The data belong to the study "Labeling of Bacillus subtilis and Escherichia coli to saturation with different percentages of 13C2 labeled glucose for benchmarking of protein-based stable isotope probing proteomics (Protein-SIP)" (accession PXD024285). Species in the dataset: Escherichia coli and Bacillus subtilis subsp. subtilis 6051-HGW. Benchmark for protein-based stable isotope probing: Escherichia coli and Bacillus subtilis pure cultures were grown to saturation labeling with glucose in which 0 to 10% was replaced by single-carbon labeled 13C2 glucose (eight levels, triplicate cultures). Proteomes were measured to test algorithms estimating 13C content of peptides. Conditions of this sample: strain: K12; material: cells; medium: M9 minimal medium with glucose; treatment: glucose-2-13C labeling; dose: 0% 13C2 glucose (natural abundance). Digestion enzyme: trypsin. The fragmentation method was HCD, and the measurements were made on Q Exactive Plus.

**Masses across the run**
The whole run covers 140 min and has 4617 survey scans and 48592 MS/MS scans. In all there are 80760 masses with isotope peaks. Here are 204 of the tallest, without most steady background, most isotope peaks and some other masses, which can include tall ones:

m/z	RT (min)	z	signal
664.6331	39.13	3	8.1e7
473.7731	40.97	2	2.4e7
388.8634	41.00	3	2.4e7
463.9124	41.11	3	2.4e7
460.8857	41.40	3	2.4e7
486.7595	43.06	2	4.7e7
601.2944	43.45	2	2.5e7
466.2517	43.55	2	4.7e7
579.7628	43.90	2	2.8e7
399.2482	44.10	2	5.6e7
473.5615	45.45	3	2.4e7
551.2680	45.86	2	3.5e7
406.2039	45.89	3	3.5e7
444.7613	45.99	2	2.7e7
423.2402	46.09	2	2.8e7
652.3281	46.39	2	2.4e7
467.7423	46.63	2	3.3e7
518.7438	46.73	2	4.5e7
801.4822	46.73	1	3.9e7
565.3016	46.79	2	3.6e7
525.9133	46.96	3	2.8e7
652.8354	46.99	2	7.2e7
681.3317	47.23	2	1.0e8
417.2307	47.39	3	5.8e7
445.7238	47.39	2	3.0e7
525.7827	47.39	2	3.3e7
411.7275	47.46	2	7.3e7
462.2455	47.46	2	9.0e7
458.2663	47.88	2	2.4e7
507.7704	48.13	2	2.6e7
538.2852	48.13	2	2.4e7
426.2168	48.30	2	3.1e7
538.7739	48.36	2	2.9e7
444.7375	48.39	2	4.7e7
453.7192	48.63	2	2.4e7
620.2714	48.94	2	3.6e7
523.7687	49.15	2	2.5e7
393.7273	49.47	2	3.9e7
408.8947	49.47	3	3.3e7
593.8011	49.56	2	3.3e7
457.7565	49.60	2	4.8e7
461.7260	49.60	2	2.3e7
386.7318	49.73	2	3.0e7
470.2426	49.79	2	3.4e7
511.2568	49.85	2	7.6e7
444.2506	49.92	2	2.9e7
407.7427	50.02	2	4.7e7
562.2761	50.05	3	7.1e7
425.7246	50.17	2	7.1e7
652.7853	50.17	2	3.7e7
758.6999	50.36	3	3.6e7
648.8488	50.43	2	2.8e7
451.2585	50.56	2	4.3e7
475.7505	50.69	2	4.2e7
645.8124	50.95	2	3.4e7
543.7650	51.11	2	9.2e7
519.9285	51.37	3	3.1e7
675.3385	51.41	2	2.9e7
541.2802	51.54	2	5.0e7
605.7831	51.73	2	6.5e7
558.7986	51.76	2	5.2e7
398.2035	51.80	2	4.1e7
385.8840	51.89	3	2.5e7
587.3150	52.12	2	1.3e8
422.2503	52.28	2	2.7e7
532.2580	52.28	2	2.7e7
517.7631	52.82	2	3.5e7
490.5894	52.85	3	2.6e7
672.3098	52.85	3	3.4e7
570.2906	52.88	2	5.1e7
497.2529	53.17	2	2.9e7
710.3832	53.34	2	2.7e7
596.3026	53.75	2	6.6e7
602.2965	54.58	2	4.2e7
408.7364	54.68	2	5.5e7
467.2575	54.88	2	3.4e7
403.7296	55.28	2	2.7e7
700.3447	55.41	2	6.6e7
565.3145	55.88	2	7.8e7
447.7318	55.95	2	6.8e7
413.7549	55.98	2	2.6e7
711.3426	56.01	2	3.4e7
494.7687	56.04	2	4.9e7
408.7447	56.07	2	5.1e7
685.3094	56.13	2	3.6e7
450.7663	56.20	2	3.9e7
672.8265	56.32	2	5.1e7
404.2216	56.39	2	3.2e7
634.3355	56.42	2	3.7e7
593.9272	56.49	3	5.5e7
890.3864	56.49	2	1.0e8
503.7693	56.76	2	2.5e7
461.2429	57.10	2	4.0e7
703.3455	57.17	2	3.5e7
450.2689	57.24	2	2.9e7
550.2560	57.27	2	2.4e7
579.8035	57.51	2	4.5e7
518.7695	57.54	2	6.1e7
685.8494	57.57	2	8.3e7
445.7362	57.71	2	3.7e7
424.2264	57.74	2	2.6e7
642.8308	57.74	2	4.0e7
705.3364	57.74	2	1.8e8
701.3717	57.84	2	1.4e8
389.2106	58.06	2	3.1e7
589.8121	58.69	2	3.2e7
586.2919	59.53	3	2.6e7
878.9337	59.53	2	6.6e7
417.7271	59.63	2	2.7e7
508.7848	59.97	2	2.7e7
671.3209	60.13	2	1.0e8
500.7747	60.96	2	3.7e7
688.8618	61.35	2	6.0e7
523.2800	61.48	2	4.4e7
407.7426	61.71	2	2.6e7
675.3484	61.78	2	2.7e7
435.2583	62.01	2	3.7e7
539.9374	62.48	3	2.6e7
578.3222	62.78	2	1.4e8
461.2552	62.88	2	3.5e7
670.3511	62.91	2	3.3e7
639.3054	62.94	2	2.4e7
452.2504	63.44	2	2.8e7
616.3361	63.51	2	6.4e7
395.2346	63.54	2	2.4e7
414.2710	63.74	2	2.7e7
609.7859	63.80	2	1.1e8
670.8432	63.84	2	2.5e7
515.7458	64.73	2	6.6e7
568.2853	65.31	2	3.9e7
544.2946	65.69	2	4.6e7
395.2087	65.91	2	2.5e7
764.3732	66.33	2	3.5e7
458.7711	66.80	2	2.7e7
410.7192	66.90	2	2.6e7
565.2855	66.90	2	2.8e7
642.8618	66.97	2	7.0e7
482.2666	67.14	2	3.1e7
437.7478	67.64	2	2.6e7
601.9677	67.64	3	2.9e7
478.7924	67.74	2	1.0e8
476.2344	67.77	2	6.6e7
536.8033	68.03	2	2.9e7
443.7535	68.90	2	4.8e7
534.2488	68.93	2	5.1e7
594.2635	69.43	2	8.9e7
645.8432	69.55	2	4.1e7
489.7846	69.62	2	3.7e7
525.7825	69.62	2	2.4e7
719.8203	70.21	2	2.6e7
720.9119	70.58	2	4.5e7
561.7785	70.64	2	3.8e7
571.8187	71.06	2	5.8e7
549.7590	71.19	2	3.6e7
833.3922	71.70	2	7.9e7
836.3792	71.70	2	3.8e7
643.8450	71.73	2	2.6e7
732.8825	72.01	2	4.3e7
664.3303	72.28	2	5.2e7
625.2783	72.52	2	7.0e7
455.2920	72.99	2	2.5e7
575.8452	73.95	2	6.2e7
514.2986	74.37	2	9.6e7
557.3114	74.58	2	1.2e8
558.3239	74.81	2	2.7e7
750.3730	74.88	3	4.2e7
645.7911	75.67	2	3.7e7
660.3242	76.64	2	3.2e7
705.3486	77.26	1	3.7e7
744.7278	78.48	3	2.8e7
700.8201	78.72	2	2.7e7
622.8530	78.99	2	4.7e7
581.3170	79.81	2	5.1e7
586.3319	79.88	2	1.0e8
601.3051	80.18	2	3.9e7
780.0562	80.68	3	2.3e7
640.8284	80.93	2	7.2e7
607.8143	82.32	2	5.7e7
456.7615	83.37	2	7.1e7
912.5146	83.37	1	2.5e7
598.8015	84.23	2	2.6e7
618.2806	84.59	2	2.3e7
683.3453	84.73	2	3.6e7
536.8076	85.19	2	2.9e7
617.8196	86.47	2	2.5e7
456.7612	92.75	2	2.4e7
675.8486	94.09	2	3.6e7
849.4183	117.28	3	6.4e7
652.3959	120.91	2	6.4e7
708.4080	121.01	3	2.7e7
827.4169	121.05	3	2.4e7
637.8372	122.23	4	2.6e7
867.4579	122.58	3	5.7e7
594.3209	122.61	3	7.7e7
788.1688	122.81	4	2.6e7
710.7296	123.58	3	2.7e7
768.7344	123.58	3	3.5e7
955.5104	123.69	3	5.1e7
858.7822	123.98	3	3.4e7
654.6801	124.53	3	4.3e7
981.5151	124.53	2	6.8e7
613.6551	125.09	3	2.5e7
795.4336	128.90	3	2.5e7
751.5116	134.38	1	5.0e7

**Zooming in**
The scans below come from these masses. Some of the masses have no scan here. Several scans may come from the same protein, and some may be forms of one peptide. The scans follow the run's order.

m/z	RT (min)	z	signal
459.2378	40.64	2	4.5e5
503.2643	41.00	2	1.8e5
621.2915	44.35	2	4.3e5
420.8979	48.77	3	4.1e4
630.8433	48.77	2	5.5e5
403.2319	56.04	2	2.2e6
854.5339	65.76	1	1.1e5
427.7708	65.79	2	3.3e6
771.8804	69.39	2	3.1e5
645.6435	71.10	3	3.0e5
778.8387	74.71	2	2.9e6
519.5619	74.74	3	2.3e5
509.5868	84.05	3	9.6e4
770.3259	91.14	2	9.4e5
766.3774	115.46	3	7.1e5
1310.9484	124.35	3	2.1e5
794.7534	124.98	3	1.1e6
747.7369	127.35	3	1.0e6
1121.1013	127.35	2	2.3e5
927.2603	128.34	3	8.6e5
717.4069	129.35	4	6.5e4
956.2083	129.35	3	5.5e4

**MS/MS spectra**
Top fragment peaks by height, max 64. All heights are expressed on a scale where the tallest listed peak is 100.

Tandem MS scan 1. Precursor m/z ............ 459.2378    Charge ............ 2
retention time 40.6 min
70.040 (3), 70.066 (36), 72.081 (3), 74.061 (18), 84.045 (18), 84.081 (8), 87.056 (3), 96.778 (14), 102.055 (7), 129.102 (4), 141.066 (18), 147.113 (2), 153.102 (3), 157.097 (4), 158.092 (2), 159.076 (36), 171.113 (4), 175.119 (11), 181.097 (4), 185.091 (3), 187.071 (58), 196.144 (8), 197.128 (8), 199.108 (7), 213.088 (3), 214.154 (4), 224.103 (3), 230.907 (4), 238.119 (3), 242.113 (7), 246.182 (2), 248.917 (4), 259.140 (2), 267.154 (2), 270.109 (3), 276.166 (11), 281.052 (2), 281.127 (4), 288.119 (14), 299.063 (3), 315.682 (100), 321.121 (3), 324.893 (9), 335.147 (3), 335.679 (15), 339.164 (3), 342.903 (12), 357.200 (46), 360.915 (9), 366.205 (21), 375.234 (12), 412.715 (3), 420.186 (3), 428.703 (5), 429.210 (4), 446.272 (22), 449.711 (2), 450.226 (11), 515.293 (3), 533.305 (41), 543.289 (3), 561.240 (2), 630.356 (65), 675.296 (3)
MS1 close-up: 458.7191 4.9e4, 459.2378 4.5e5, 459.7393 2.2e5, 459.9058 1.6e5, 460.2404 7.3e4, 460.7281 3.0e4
Peak identities:
175.119	y1 +R
276.166	y2 +T
375.234	y3 +V
446.272	y4 +A
533.305	y5 +S
267.154	y5 2+
630.356	y6 +P
315.682	y6 2+
366.205	y7 2+ +T
187.071	b2 +GE
288.119	b3 +T
158.092	y1-NH3
259.140	y2-NH3
515.293	y5-H2O
357.200	y7-H2O 2+
270.109	b3-H2O
159.076	a2
157.097	internal-PS-CO
171.113	internal-AV
181.097	internal-TP-H2O
185.091	internal-PS
199.108	internal-TP
70.066	immonium P
72.081	immonium V
74.061	immonium T
84.045	immonium E-H2O
102.055	immonium E
Call: GETPSAVTR, probability 0.99

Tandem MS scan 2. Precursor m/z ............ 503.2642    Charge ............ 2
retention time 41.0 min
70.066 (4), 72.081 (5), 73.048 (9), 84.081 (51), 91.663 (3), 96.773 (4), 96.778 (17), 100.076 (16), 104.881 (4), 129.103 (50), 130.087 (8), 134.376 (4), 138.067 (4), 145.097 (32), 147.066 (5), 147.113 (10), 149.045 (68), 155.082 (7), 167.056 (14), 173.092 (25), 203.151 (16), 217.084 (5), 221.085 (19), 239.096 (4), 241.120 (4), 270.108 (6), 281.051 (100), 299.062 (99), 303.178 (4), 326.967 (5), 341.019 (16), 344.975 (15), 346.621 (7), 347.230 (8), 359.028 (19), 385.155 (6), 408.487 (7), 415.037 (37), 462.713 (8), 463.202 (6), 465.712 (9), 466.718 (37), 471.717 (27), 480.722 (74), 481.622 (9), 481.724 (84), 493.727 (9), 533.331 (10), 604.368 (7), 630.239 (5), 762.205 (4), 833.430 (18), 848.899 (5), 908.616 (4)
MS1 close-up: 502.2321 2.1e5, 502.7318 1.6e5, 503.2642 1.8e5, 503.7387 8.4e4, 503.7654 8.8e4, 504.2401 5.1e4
Peak identities:
147.113	y1 +K
347.230	y3 +TV
533.331	y5 +SV
604.368	y6 +A
833.430	y8 +DN
173.092	b2 +AT
129.103	y1-H2O
130.087	y1-NH3
155.082	b2-H2O
270.108	b3-H2O
145.097	a2
72.081	immonium V
84.081	immonium K-NH3
Call: ATDNASVTVK, probability 0.90

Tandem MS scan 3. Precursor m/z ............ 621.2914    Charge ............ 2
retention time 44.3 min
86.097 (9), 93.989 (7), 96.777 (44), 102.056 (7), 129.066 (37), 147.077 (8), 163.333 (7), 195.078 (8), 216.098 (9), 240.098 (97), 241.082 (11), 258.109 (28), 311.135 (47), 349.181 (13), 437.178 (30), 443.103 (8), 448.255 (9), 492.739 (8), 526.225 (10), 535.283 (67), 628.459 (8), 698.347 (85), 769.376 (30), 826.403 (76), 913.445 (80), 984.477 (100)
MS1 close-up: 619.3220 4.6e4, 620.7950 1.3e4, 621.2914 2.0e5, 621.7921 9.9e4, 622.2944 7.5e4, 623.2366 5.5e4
Peak identities:
349.181	y3 +SSR
448.255	y4 +V
535.283	y5 +S
698.347	y6 +Y
769.376	y7 +A
826.403	y8 +G
913.445	y9 +S
984.477	y10 +A
492.739	y10 2+
258.109	b2 +EQ
240.098	b2-H2O
241.082	b2-NH3
311.135	b3-H2O
526.225	b6-H2O
102.056	a1
129.066	internal-GA
216.098	internal-ASG
Call: EQASGAYSVSSR, probability 0.99

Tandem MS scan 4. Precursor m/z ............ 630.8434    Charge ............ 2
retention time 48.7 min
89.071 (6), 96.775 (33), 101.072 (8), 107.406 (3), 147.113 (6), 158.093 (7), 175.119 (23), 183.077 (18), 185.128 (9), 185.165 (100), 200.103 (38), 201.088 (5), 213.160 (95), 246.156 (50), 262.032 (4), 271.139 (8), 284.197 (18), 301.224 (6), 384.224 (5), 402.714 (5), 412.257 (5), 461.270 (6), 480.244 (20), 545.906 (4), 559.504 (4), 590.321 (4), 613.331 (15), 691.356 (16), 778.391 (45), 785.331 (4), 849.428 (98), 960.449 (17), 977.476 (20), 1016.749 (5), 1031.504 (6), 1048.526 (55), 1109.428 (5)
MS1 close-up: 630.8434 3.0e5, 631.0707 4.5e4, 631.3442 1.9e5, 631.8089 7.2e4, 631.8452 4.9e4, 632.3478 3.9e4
Peak identities:
147.113	y1 +K
461.270	y4 +NTV
590.321	y5 +E
691.356	y6 +T
778.391	y7 +S
849.428	y8 +A
977.476	y9 +Q
1048.526	y10 +A
213.160	b2 +VL
284.197	b3 +A
412.257	b4 +Q
960.449	y9-NH3
480.244	y9-H2O 2+
1031.504	y10-NH3
185.165	a2
185.128	internal-LA
200.103	internal-AQ
271.139	internal-AQA
384.224	internal-LAQA
101.072	immonium Q
Call: VLAQASTENTVK, probability 0.99

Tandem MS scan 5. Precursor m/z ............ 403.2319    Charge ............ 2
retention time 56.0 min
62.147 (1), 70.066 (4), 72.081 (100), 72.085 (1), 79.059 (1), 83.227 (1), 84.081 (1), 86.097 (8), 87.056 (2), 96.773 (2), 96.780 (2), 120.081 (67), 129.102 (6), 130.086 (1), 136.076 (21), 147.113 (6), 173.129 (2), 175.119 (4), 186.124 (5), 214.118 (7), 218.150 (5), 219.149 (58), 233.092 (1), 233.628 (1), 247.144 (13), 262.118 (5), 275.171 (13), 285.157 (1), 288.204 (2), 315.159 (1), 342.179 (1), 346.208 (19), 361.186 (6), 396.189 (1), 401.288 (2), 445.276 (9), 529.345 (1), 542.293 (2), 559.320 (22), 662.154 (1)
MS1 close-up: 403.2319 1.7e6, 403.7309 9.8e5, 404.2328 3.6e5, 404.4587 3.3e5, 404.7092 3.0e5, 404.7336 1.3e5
Peak identities:
147.113	y1 +K
218.150	y2 +A
275.171	y3 +G
346.208	y4 +A
445.276	y5 +V
559.320	y6 +N
247.144	b2 +VF
361.186	b3 +N
129.102	y1-H2O
130.086	y1-NH3
542.293	y6-NH3
219.149	a2
186.124	internal-NV-CO
214.118	internal-NV
262.118	internal-FN
285.157	internal-NVA
342.179	internal-NVAG
72.081	immonium V
84.081	immonium K-NH3
87.056	immonium N
120.081	immonium F
Call: VFNVAGAK, probability 0.99

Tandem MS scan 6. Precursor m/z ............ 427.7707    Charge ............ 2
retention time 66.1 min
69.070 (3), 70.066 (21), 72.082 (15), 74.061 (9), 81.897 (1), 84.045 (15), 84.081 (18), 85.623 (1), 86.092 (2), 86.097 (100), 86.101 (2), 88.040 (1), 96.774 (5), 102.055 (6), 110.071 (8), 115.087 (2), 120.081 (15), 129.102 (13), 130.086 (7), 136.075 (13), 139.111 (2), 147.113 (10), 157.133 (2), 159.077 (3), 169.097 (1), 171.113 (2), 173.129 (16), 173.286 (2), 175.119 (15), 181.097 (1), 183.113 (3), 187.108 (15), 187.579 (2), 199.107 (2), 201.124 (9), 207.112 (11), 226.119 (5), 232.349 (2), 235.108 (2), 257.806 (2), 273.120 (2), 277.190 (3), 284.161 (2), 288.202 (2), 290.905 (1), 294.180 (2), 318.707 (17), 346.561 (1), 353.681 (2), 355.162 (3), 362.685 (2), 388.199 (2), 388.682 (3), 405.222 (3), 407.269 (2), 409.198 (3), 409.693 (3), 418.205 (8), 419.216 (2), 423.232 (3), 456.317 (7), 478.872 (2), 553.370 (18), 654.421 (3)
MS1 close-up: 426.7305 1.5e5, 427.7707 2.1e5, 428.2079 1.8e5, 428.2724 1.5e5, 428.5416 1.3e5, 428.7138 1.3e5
Peak identities:
147.113	y1 +K
456.317	y4 +PVL
553.370	y5 +P
277.190	y5 2+
654.421	y6 +T
201.124	b2 +IS
129.102	y1-H2O
130.086	y1-NH3
318.707	y6-H2O 2+
183.113	b2-H2O
284.161	b3-H2O
173.129	a2
171.113	internal-TP-CO
181.097	internal-TP-H2O
199.107	internal-TP
294.180	internal-PPV
407.269	internal-PPVL
70.066	immonium P
72.082	immonium V
74.061	immonium T
84.081	immonium K-NH3
86.097	immonium L/I
Call: ISTPPVLK, probability 0.95

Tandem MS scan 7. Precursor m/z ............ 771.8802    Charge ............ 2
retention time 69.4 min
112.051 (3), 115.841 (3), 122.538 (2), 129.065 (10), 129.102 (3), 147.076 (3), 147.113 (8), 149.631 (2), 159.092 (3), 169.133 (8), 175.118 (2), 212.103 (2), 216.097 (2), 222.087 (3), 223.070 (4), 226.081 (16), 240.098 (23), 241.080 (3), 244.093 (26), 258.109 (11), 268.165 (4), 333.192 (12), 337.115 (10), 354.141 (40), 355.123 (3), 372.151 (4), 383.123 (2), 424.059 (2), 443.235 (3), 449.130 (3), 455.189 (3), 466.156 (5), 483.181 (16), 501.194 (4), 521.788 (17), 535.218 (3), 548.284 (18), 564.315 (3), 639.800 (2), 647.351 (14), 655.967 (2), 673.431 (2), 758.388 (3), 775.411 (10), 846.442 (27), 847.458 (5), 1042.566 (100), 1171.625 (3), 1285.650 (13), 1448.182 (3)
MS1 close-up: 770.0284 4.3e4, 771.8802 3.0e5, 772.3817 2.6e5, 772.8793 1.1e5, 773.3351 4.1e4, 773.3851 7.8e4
Peak identities:
147.113	y1 +K
333.192	y2 +W
548.284	y4 +SQ
647.351	y5 +V
775.411	y6 +Q
846.442	y7 +A
1042.566	y9 +PV
521.788	y9 2+
1285.650	y11 +NE
258.109	b2 +EQ
372.151	b3 +N
501.194	b4 +E
129.102	y1-H2O
758.388	y6-NH3
240.098	b2-H2O
241.080	b2-NH3
354.141	b3-H2O
355.123	b3-NH3
483.181	b4-H2O
216.097	internal-SQ
226.081	internal-NE-H2O
244.093	internal-NE
268.165	internal-PVA
159.092	immonium W
Call: EQNEPVAQVSQWK, probability 0.99

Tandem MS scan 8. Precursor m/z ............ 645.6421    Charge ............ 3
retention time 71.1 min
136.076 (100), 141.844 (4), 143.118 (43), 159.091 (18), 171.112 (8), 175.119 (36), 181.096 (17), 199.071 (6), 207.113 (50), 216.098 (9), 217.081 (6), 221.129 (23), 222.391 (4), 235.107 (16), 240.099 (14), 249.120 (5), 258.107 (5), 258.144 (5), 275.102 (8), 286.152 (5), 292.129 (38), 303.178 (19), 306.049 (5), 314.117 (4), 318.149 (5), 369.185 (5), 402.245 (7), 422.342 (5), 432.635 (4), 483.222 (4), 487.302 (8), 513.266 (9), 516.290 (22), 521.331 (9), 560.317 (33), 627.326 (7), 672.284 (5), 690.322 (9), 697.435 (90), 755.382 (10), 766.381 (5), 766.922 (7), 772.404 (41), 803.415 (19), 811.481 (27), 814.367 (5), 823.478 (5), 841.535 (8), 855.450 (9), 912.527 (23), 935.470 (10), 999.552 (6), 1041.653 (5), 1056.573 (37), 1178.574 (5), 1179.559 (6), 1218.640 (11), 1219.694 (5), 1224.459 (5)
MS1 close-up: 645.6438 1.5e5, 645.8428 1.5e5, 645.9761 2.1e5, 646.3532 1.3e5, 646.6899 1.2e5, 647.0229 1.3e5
Peak identities:
175.119	y1 +R
303.178	y2 +Q
402.245	y3 +V
516.290	y4 +N
772.404	y6 +QQ
935.470	y7 +Y
171.112	b2 +GI
258.144	b3 +S
286.152	y2-NH3
627.326	y5-NH3
755.382	y6-NH3
143.118	a2
136.076	immonium Y
Call: GISEQELNEYQQNVQR, probability 0.99

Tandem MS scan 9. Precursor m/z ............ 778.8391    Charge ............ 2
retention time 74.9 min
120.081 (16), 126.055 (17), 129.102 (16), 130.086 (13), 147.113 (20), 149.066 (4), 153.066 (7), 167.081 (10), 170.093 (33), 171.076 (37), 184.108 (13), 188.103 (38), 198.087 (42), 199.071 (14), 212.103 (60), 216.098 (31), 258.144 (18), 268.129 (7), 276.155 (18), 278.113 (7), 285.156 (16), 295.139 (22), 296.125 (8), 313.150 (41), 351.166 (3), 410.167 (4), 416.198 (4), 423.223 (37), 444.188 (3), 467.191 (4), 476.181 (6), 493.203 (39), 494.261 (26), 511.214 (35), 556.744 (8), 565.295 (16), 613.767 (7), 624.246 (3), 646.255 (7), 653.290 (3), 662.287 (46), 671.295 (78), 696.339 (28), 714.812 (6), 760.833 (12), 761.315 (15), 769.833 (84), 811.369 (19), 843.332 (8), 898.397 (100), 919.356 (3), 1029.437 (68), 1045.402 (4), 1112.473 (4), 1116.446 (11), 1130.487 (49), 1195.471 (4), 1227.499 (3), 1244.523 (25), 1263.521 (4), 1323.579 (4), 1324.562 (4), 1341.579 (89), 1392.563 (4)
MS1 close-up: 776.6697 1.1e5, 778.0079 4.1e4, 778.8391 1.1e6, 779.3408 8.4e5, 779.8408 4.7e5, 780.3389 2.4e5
Peak identities:
147.113	y1 +K
276.155	y2 +E
423.223	y3 +F
494.261	y4 +A
565.295	y5 +A
696.339	y6 +M
811.369	y7 +D
898.397	y8 +S
1029.437	y9 +M
1130.487	y10 +T
1244.523	y11 +N
1341.579	y12 +P
671.295	y12 2+
714.812	y13 2+ +S
216.098	b2 +QS
313.150	b3 +P
129.102	y1-H2O
130.086	y1-NH3
258.144	y2-H2O
1112.473	y10-H2O
556.744	y10-H2O 2+
1227.499	y11-NH3
613.767	y11-H2O 2+
1323.579	y12-H2O
1324.562	y12-NH3
662.287	y12-H2O 2+
198.087	b2-H2O
199.071	b2-NH3
295.139	b3-H2O
296.125	b3-NH3
410.167	b4-NH3
511.214	b5-NH3
843.332	b8-H2O
1045.402	b10-H2O
1116.446	b11-H2O
1263.521	b12-H2O
1392.563	b13-H2O
188.103	a2
285.156	a3
769.833	precursor-H2O 2+
184.108	internal-PN-CO
212.103	internal-PN
444.188	internal-PNTM
120.081	immonium F
Call: QSPNTMSDMAAFEK, probability 0.99

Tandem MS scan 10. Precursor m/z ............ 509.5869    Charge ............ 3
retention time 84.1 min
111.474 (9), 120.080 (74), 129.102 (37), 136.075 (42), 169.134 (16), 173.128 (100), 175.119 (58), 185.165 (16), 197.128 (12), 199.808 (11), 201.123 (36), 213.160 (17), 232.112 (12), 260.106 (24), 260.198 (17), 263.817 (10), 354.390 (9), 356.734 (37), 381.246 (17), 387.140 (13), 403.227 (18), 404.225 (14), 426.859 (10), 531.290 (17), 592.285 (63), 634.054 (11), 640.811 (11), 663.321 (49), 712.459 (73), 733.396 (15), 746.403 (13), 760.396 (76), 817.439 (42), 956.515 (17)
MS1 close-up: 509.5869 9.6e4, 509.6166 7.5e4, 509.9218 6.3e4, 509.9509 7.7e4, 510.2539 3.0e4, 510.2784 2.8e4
Peak identities:
175.119	y1 +R
404.225	y3 +QT
592.285	y5 +GM
663.321	y6 +A
733.396	b7
260.106	internal-MAG
136.075	immonium Y
Call: LGSQIYAMAGMQTR, probability 0.90
Another precursor seems to contribute: VLVC(cam)VPVGATQVER, charge 3, m/z 509.62; its peaks: b2 213.160, y3 403.227, y4 531.290, y7 760.396, y9 956.515

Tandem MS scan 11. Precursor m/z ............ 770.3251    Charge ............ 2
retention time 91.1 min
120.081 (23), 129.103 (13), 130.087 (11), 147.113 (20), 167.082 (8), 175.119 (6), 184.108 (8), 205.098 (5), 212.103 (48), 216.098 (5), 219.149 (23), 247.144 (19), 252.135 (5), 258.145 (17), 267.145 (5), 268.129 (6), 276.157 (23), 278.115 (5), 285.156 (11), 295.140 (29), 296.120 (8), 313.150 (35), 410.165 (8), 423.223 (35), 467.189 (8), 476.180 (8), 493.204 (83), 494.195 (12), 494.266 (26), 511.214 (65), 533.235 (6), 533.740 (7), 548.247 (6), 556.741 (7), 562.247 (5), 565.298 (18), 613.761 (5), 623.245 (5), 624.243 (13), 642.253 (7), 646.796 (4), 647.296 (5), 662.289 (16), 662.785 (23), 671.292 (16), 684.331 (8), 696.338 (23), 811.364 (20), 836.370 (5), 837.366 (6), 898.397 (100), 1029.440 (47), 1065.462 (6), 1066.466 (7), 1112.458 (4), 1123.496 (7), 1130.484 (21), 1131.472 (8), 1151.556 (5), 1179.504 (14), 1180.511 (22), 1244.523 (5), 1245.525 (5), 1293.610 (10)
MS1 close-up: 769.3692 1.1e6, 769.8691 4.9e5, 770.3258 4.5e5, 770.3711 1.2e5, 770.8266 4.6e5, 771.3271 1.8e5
Compared with scan 9, this peptide measures about 17.03 Da lighter. The peaks in common include scan 9's y5, y6, y7, y8, y9, y10, y11 and y12 2+. Shifted by that mass: scan 9's b3 to 296.120.
Peak identities:
147.113	y1 +K
276.157	y2 +E
423.223	y3 +F
494.266	y4 +A
565.298	y5 +A
696.338	y6 +M
811.364	y7 +D
898.397	y8 +S
1029.440	y9 +M
1130.484	y10 +T
1244.523	y11 +N
671.292	y12 2+ +P
296.120	b3 +(pyro)-QSP
410.165	b4 +N
511.214	b5 +T
642.253	b6 +M
129.103	y1-H2O
130.087	y1-NH3
258.145	y2-H2O
556.741	y10-H2O 2+
613.761	y11-H2O 2+
662.289	y12-H2O 2+
662.785	y12-NH3 2+
278.115	b3-H2O
493.204	b5-H2O
624.243	b6-H2O
268.129	a3
184.108	internal-PN-CO
212.103	internal-PN
216.098	internal-NT
295.140	internal-PNT-H2O
313.150	internal-PNT
120.081	immonium F
1245.525	y11 M+1
Call: (pyro)-QSPNTMSDMAAFEK, probability 0.99

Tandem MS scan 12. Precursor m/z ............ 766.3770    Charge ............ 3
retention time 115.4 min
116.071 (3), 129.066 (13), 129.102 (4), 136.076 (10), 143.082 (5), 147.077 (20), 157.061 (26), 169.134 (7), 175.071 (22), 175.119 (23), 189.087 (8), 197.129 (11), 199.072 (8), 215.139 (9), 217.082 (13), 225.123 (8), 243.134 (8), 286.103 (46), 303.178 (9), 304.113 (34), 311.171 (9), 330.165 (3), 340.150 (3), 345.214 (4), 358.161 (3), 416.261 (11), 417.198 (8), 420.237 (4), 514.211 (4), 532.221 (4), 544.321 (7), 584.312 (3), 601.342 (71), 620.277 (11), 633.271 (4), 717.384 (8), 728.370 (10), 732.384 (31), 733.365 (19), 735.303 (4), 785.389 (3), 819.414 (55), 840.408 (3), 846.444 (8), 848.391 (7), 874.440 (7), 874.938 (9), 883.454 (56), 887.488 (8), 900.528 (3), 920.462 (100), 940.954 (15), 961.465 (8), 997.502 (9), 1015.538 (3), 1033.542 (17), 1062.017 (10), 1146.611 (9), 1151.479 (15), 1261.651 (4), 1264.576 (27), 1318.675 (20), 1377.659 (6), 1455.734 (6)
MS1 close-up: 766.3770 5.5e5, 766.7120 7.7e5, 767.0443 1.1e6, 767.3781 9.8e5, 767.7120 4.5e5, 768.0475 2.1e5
Peak identities:
175.119	y1 +R
303.178	y2 +Q
416.261	y3 +L
544.321	y4 +Q
601.342	y5 +G
732.384	y6 +M
819.414	y7 +S
920.462	y8 +T
1033.542	y9 +I
1146.611	y10 +L
1261.651	y11 +D
1318.675	y12 +G
1455.734	y13 +H
728.370	y13 2+
785.389	y14 2+ +N
883.454	y16 2+ +PV
940.954	y17 2+ +D
997.502	y18 2+ +L
175.071	b2 +SS
304.113	b3 +E
417.198	b4 +L
532.221	b5 +D
1151.479	b11
1264.576	b12 +L
1377.659	b13 +I
1062.017	b20 2+
584.312	y5-NH3
1015.538	y9-H2O
874.440	y16-H2O 2+
874.938	y16-NH3 2+
157.061	b2-H2O
286.103	b3-H2O
514.211	b5-H2O
147.077	a2
169.134	internal-PV-CO
189.087	internal-TS
197.129	internal-PV
199.072	internal-SE-H2O
215.139	internal-IT
217.082	internal-SE
225.123	internal-EL-H2O
243.134	internal-EL
311.171	internal-PVN
330.165	internal-SEL
340.150	internal-ELD-H2O
358.161	internal-ELD
620.277	internal-PVNHGD
Call: SSELDPVNHGDLITSMGQLQR, probability 0.99

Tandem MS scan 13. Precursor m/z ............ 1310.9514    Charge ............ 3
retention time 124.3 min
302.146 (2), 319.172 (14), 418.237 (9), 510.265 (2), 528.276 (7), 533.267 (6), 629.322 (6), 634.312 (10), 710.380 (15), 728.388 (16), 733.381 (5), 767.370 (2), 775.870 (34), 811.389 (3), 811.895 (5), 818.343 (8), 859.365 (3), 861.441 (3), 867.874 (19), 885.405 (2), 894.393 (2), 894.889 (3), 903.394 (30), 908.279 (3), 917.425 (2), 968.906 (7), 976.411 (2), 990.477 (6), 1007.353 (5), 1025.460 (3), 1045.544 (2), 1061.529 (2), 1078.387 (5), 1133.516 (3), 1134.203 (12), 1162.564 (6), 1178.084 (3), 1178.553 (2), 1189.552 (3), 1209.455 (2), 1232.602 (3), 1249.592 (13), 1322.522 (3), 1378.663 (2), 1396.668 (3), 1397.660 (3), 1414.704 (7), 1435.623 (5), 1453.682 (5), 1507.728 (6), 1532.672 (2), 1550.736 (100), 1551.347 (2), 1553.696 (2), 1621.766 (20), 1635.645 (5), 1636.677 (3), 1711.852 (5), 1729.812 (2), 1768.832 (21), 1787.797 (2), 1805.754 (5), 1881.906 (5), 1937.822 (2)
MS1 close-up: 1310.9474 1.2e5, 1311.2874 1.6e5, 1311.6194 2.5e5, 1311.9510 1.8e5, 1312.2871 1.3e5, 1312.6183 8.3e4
Peak identities:
319.172	y3 +SGR
418.237	y4 +V
533.267	y5 +D
634.312	y6 +T
733.381	y7 +V
861.441	y8 +Q
990.477	y9 +E
1061.529	y10 +A
1162.564	y11 +T
1249.592	y12 +S
1396.668	y13 +F
1453.682	y14 +G
1550.736	y15 +P
775.870	y15 2+
1621.766	y16 +A
811.389	y16 2+
1768.832	y17 +F
1881.906	y18 +I
528.276	b6
629.322	b7 +T
728.388	b8 +V
1189.552	b12
1635.645	b16
1805.754	b18 +VA
302.146	y3-NH3
1378.663	y13-H2O
767.370	y15-NH3 2+
510.265	b6-H2O
710.380	b8-H2O
1787.797	b18-H2O
811.895	y16 2+ M+1
1397.660	y13 M+1
Call: AASQGLTVSENMSDDEVAMLIFAPGFSTAEQVTDVSGR, probability 0.99

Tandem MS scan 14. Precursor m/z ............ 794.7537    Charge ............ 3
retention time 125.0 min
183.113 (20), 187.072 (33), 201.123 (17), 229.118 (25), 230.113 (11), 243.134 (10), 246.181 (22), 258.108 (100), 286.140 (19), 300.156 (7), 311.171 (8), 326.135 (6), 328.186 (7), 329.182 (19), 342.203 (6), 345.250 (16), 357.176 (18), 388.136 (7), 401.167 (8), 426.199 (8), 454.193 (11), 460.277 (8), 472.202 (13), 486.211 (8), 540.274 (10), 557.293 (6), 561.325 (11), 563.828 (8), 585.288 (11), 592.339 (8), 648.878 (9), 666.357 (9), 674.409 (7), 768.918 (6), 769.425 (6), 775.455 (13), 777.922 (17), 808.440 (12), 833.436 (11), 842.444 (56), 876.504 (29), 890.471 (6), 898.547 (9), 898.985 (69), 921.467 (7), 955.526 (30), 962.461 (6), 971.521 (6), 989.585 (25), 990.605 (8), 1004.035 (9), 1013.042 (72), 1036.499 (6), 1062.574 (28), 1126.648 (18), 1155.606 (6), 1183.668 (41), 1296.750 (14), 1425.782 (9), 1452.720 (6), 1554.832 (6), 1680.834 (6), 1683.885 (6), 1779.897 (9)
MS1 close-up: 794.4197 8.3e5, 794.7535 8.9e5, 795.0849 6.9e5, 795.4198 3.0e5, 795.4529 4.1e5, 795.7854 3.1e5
Peak identities:
246.181	y2 +VK
345.250	y3 +V
460.277	y4 +D
561.325	y5 +T
674.409	y6 +L
775.455	y7 +T
876.504	y8 +T
989.585	y9 +L
1126.648	y10 +H
563.828	y10 2+
1183.668	y11 +G
592.339	y11 2+
1296.750	y12 +L
648.878	y12 2+
1425.782	y13 +E
1554.832	y14 +E
777.922	y14 2+
1683.885	y15 +E
842.444	y15 2+
898.985	y16 2+ +L
955.526	y17 2+ +L
1013.042	y18 2+ +D
1062.574	y19 2+ +V
1155.606	y21 2+ +GE
258.108	b3 +AGE
357.176	b4 +V
472.202	b5 +D
585.288	b6 +L
768.918	y14-H2O 2+
833.436	y15-H2O 2+
890.471	y16-NH3 2+
1004.035	y18-H2O 2+
454.193	b5-H2O
230.113	a3
329.182	a4
557.293	a6
187.072	internal-GE
201.123	internal-EV-CO
229.118	internal-EV
243.134	internal-LE
286.140	internal-GEV
300.156	internal-ELG
328.186	internal-VDL
342.203	internal-DLL
388.136	internal-EEE
401.167	internal-GEVD
769.425	y14-H2O 2+ M+1
Call: AGEVDLLEEELGHLTTLTDVVK picked at isotope +1, probability 0.99

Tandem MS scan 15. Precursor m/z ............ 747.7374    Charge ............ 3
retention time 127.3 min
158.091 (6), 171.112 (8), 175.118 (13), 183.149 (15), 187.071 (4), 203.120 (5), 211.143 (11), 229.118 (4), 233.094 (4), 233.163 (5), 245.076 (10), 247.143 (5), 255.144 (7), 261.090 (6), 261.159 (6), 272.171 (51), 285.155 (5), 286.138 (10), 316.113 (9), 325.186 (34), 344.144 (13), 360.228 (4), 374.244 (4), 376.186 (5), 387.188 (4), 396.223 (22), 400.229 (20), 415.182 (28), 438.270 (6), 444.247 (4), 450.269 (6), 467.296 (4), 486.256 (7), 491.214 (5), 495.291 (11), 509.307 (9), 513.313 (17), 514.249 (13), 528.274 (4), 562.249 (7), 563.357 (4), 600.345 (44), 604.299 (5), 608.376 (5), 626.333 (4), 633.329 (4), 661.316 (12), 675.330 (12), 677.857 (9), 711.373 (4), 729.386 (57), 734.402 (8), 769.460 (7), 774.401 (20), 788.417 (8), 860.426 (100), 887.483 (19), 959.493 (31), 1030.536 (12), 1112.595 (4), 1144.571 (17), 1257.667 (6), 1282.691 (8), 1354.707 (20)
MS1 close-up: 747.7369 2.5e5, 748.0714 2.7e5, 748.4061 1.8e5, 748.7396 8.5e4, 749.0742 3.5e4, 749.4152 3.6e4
Peak identities:
175.118	y1 +R
272.171	y2 +P
400.229	y3 +Q
513.313	y4 +L
600.345	y5 +S
729.386	y6 +E
860.426	y7 +M
959.493	y8 +V
1030.536	y9 +A
1144.571	y10 +N
1257.667	y11 +L
1354.707	y12 +P
677.857	y12 2+
734.402	y13 2+ +L
171.112	b2 +VA
286.138	b3 +D
415.182	b4 +E
514.249	b5 +V
661.316	b6 +F
774.401	b7 +I
887.483	b8 +L
1282.691	b12
158.091	y1-NH3
255.144	y2-NH3
711.373	y6-H2O
387.188	a4
486.256	a5
183.149	internal-LP-CO
187.071	internal-AD
211.143	internal-LP
229.118	internal-EV
233.094	internal-ME-CO
233.163	internal-FI-CO
245.076	internal-DE
247.143	internal-VF
261.090	internal-ME
261.159	internal-FI
285.155	internal-NAV
316.113	internal-ADE
325.186	internal-PLN
344.144	internal-DEV
360.228	internal-VFI
374.244	internal-FIL
376.186	internal-EVF
396.223	internal-PLNA
438.270	internal-LPLN
491.214	internal-DEVF
495.291	internal-PLNAV
626.333	internal-PLNAVM
Call: VADEVFILPLNAVMESLQPR, probability 0.99

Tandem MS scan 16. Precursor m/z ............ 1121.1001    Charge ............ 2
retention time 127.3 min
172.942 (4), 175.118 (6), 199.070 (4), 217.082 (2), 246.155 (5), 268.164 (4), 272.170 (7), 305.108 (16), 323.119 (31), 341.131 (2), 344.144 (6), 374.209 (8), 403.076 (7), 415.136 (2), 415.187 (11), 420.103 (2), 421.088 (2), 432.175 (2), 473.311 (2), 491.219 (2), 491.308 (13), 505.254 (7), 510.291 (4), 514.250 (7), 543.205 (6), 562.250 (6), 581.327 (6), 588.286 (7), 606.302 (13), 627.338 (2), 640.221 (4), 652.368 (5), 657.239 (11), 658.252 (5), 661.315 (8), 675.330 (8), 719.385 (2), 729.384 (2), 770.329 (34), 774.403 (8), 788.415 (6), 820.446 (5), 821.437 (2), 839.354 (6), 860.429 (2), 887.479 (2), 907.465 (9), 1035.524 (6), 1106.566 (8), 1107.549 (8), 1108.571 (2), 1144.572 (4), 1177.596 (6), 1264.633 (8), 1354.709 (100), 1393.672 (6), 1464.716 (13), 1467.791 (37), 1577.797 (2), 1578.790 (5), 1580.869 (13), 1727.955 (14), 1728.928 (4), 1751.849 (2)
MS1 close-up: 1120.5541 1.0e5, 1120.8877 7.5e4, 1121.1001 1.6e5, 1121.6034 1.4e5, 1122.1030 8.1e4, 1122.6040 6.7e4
The same neutral mass as scan 15, in a different charge state and at about the same time. Recurring here: that scan's b7, b8, y1, y2, y6, y7, y10 and y12.
Peak identities:
175.118	y1 +R
272.170	y2 +P
729.384	y6
860.429	y7 +M
1144.572	y10 +NAV
1354.709	y12 +PL
1467.791	y13 +L
1580.869	y14 +I
1727.955	y15 +F
415.187	b4
514.250	b5 +V
661.315	b6 +F
774.403	b7 +I
887.479	b8 +L
199.070	internal-ES-H2O
217.082	internal-ES
344.144	internal-DEV
473.311	internal-VFIL
Call: VADEVFILPLNAVMESLQPR, probability 0.99

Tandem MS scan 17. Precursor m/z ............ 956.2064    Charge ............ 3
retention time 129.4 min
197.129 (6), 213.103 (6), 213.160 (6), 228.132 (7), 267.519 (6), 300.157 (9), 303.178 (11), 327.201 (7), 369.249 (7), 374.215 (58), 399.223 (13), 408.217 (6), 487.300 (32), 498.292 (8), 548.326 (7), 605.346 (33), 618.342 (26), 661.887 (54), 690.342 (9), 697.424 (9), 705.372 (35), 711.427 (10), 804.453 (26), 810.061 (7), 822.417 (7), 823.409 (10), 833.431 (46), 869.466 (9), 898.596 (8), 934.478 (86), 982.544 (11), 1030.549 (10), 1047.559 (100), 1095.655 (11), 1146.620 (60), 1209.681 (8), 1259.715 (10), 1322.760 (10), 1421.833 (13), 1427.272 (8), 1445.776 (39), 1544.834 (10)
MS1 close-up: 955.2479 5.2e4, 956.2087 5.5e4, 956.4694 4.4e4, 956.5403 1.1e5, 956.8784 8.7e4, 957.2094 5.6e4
Peak identities:
303.178	y2 +QR
374.215	y3 +A
487.300	y4 +L
618.342	y5 +M
705.372	y6 +S
833.431	y7 +Q
934.478	y8 +T
1047.559	y9 +I
1146.620	y10 +V
1259.715	y11 +L
1445.776	y13 +GE
1544.834	y14 +V
399.223	b4
869.466	b8
982.544	b9 +L
1095.655	b10 +I
548.326	b10 2+
1209.681	b11 +N
605.346	b11 2+
1322.760	b12 +L
661.887	b12 2+
1421.833	b13 +V
711.427	b13 2+
804.453	b15 2+ +GE
408.217	y7-H2O 2+
1030.549	y9-NH3
213.160	internal-LV
228.132	internal-IN
300.157	internal-AVE
327.201	internal-NLV
Call: VAVEKVDQLINLVGELVITQSMLAQR, probability 0.98

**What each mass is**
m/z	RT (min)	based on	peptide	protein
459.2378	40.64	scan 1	GETPSAVTR	cheA
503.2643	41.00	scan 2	ATDNASVTVK	pqqL
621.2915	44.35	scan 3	EQASGAYSVSSR	pqqL
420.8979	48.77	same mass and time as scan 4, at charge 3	VLAQASTENTVK	mppA
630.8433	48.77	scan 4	VLAQASTENTVK	mppA
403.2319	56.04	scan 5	VFNVAGAK	cheA
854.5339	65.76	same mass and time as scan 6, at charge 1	ISTPPVLK	cheA
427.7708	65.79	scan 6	ISTPPVLK	cheA
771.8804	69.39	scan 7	EQNEPVAQVSQWK	pqqL
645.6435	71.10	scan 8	GISEQELNEYQQNVQR	pqqL
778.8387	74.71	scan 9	QSPNTMSDMAAFEK	cyoA
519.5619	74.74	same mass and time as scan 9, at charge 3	QSPNTMSDMAAFEK	cyoA
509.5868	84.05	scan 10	LGSQIYAMAGMQTR	cyoA
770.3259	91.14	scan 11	(pyro)-QSPNTMSDMAAFEK	cyoA
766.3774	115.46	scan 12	SSELDPVNHGDLITSMGQLQR	cheA
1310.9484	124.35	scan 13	AASQGLTVSENMSDDEVAMLIFAPGFSTAEQVTDVSGR	cheA
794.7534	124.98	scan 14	AGEVDLLEEELGHLTTLTDVVK picked at isotope +1	cheA
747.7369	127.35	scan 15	VADEVFILPLNAVMESLQPR	cheA
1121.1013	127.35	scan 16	VADEVFILPLNAVMESLQPR	cheA
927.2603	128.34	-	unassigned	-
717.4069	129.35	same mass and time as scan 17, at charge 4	VAVEKVDQLINLVGELVITQSMLAQR	cheA
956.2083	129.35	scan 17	VAVEKVDQLINLVGELVITQSMLAQR	cheA

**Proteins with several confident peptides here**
- Scans 1, 5, 6, 12, 13, 14, 15, 16 and 17: 8 peptides of Chemotaxis protein CheA (cheA, P07363). These scans cover residues 132-140, 169-190, 232-239, 266-312, 434-471, 519-538 and 567-574 of its 654 residues.
- Scans 2, 3, 7 and 8: 4 peptides of Probable zinc protease PqqL (pqqL, P31828). These scans cover residues 743-765, 798-809 and 850-865 of its 931 residues.
- Scans 9, 10 and 11: 2 peptides of Cytochrome bo(3) ubiquinol oxidase subunit 2 (cyoA, P0ABJ1). These scans cover residues 179-192 and 240-253 of its 315 residues.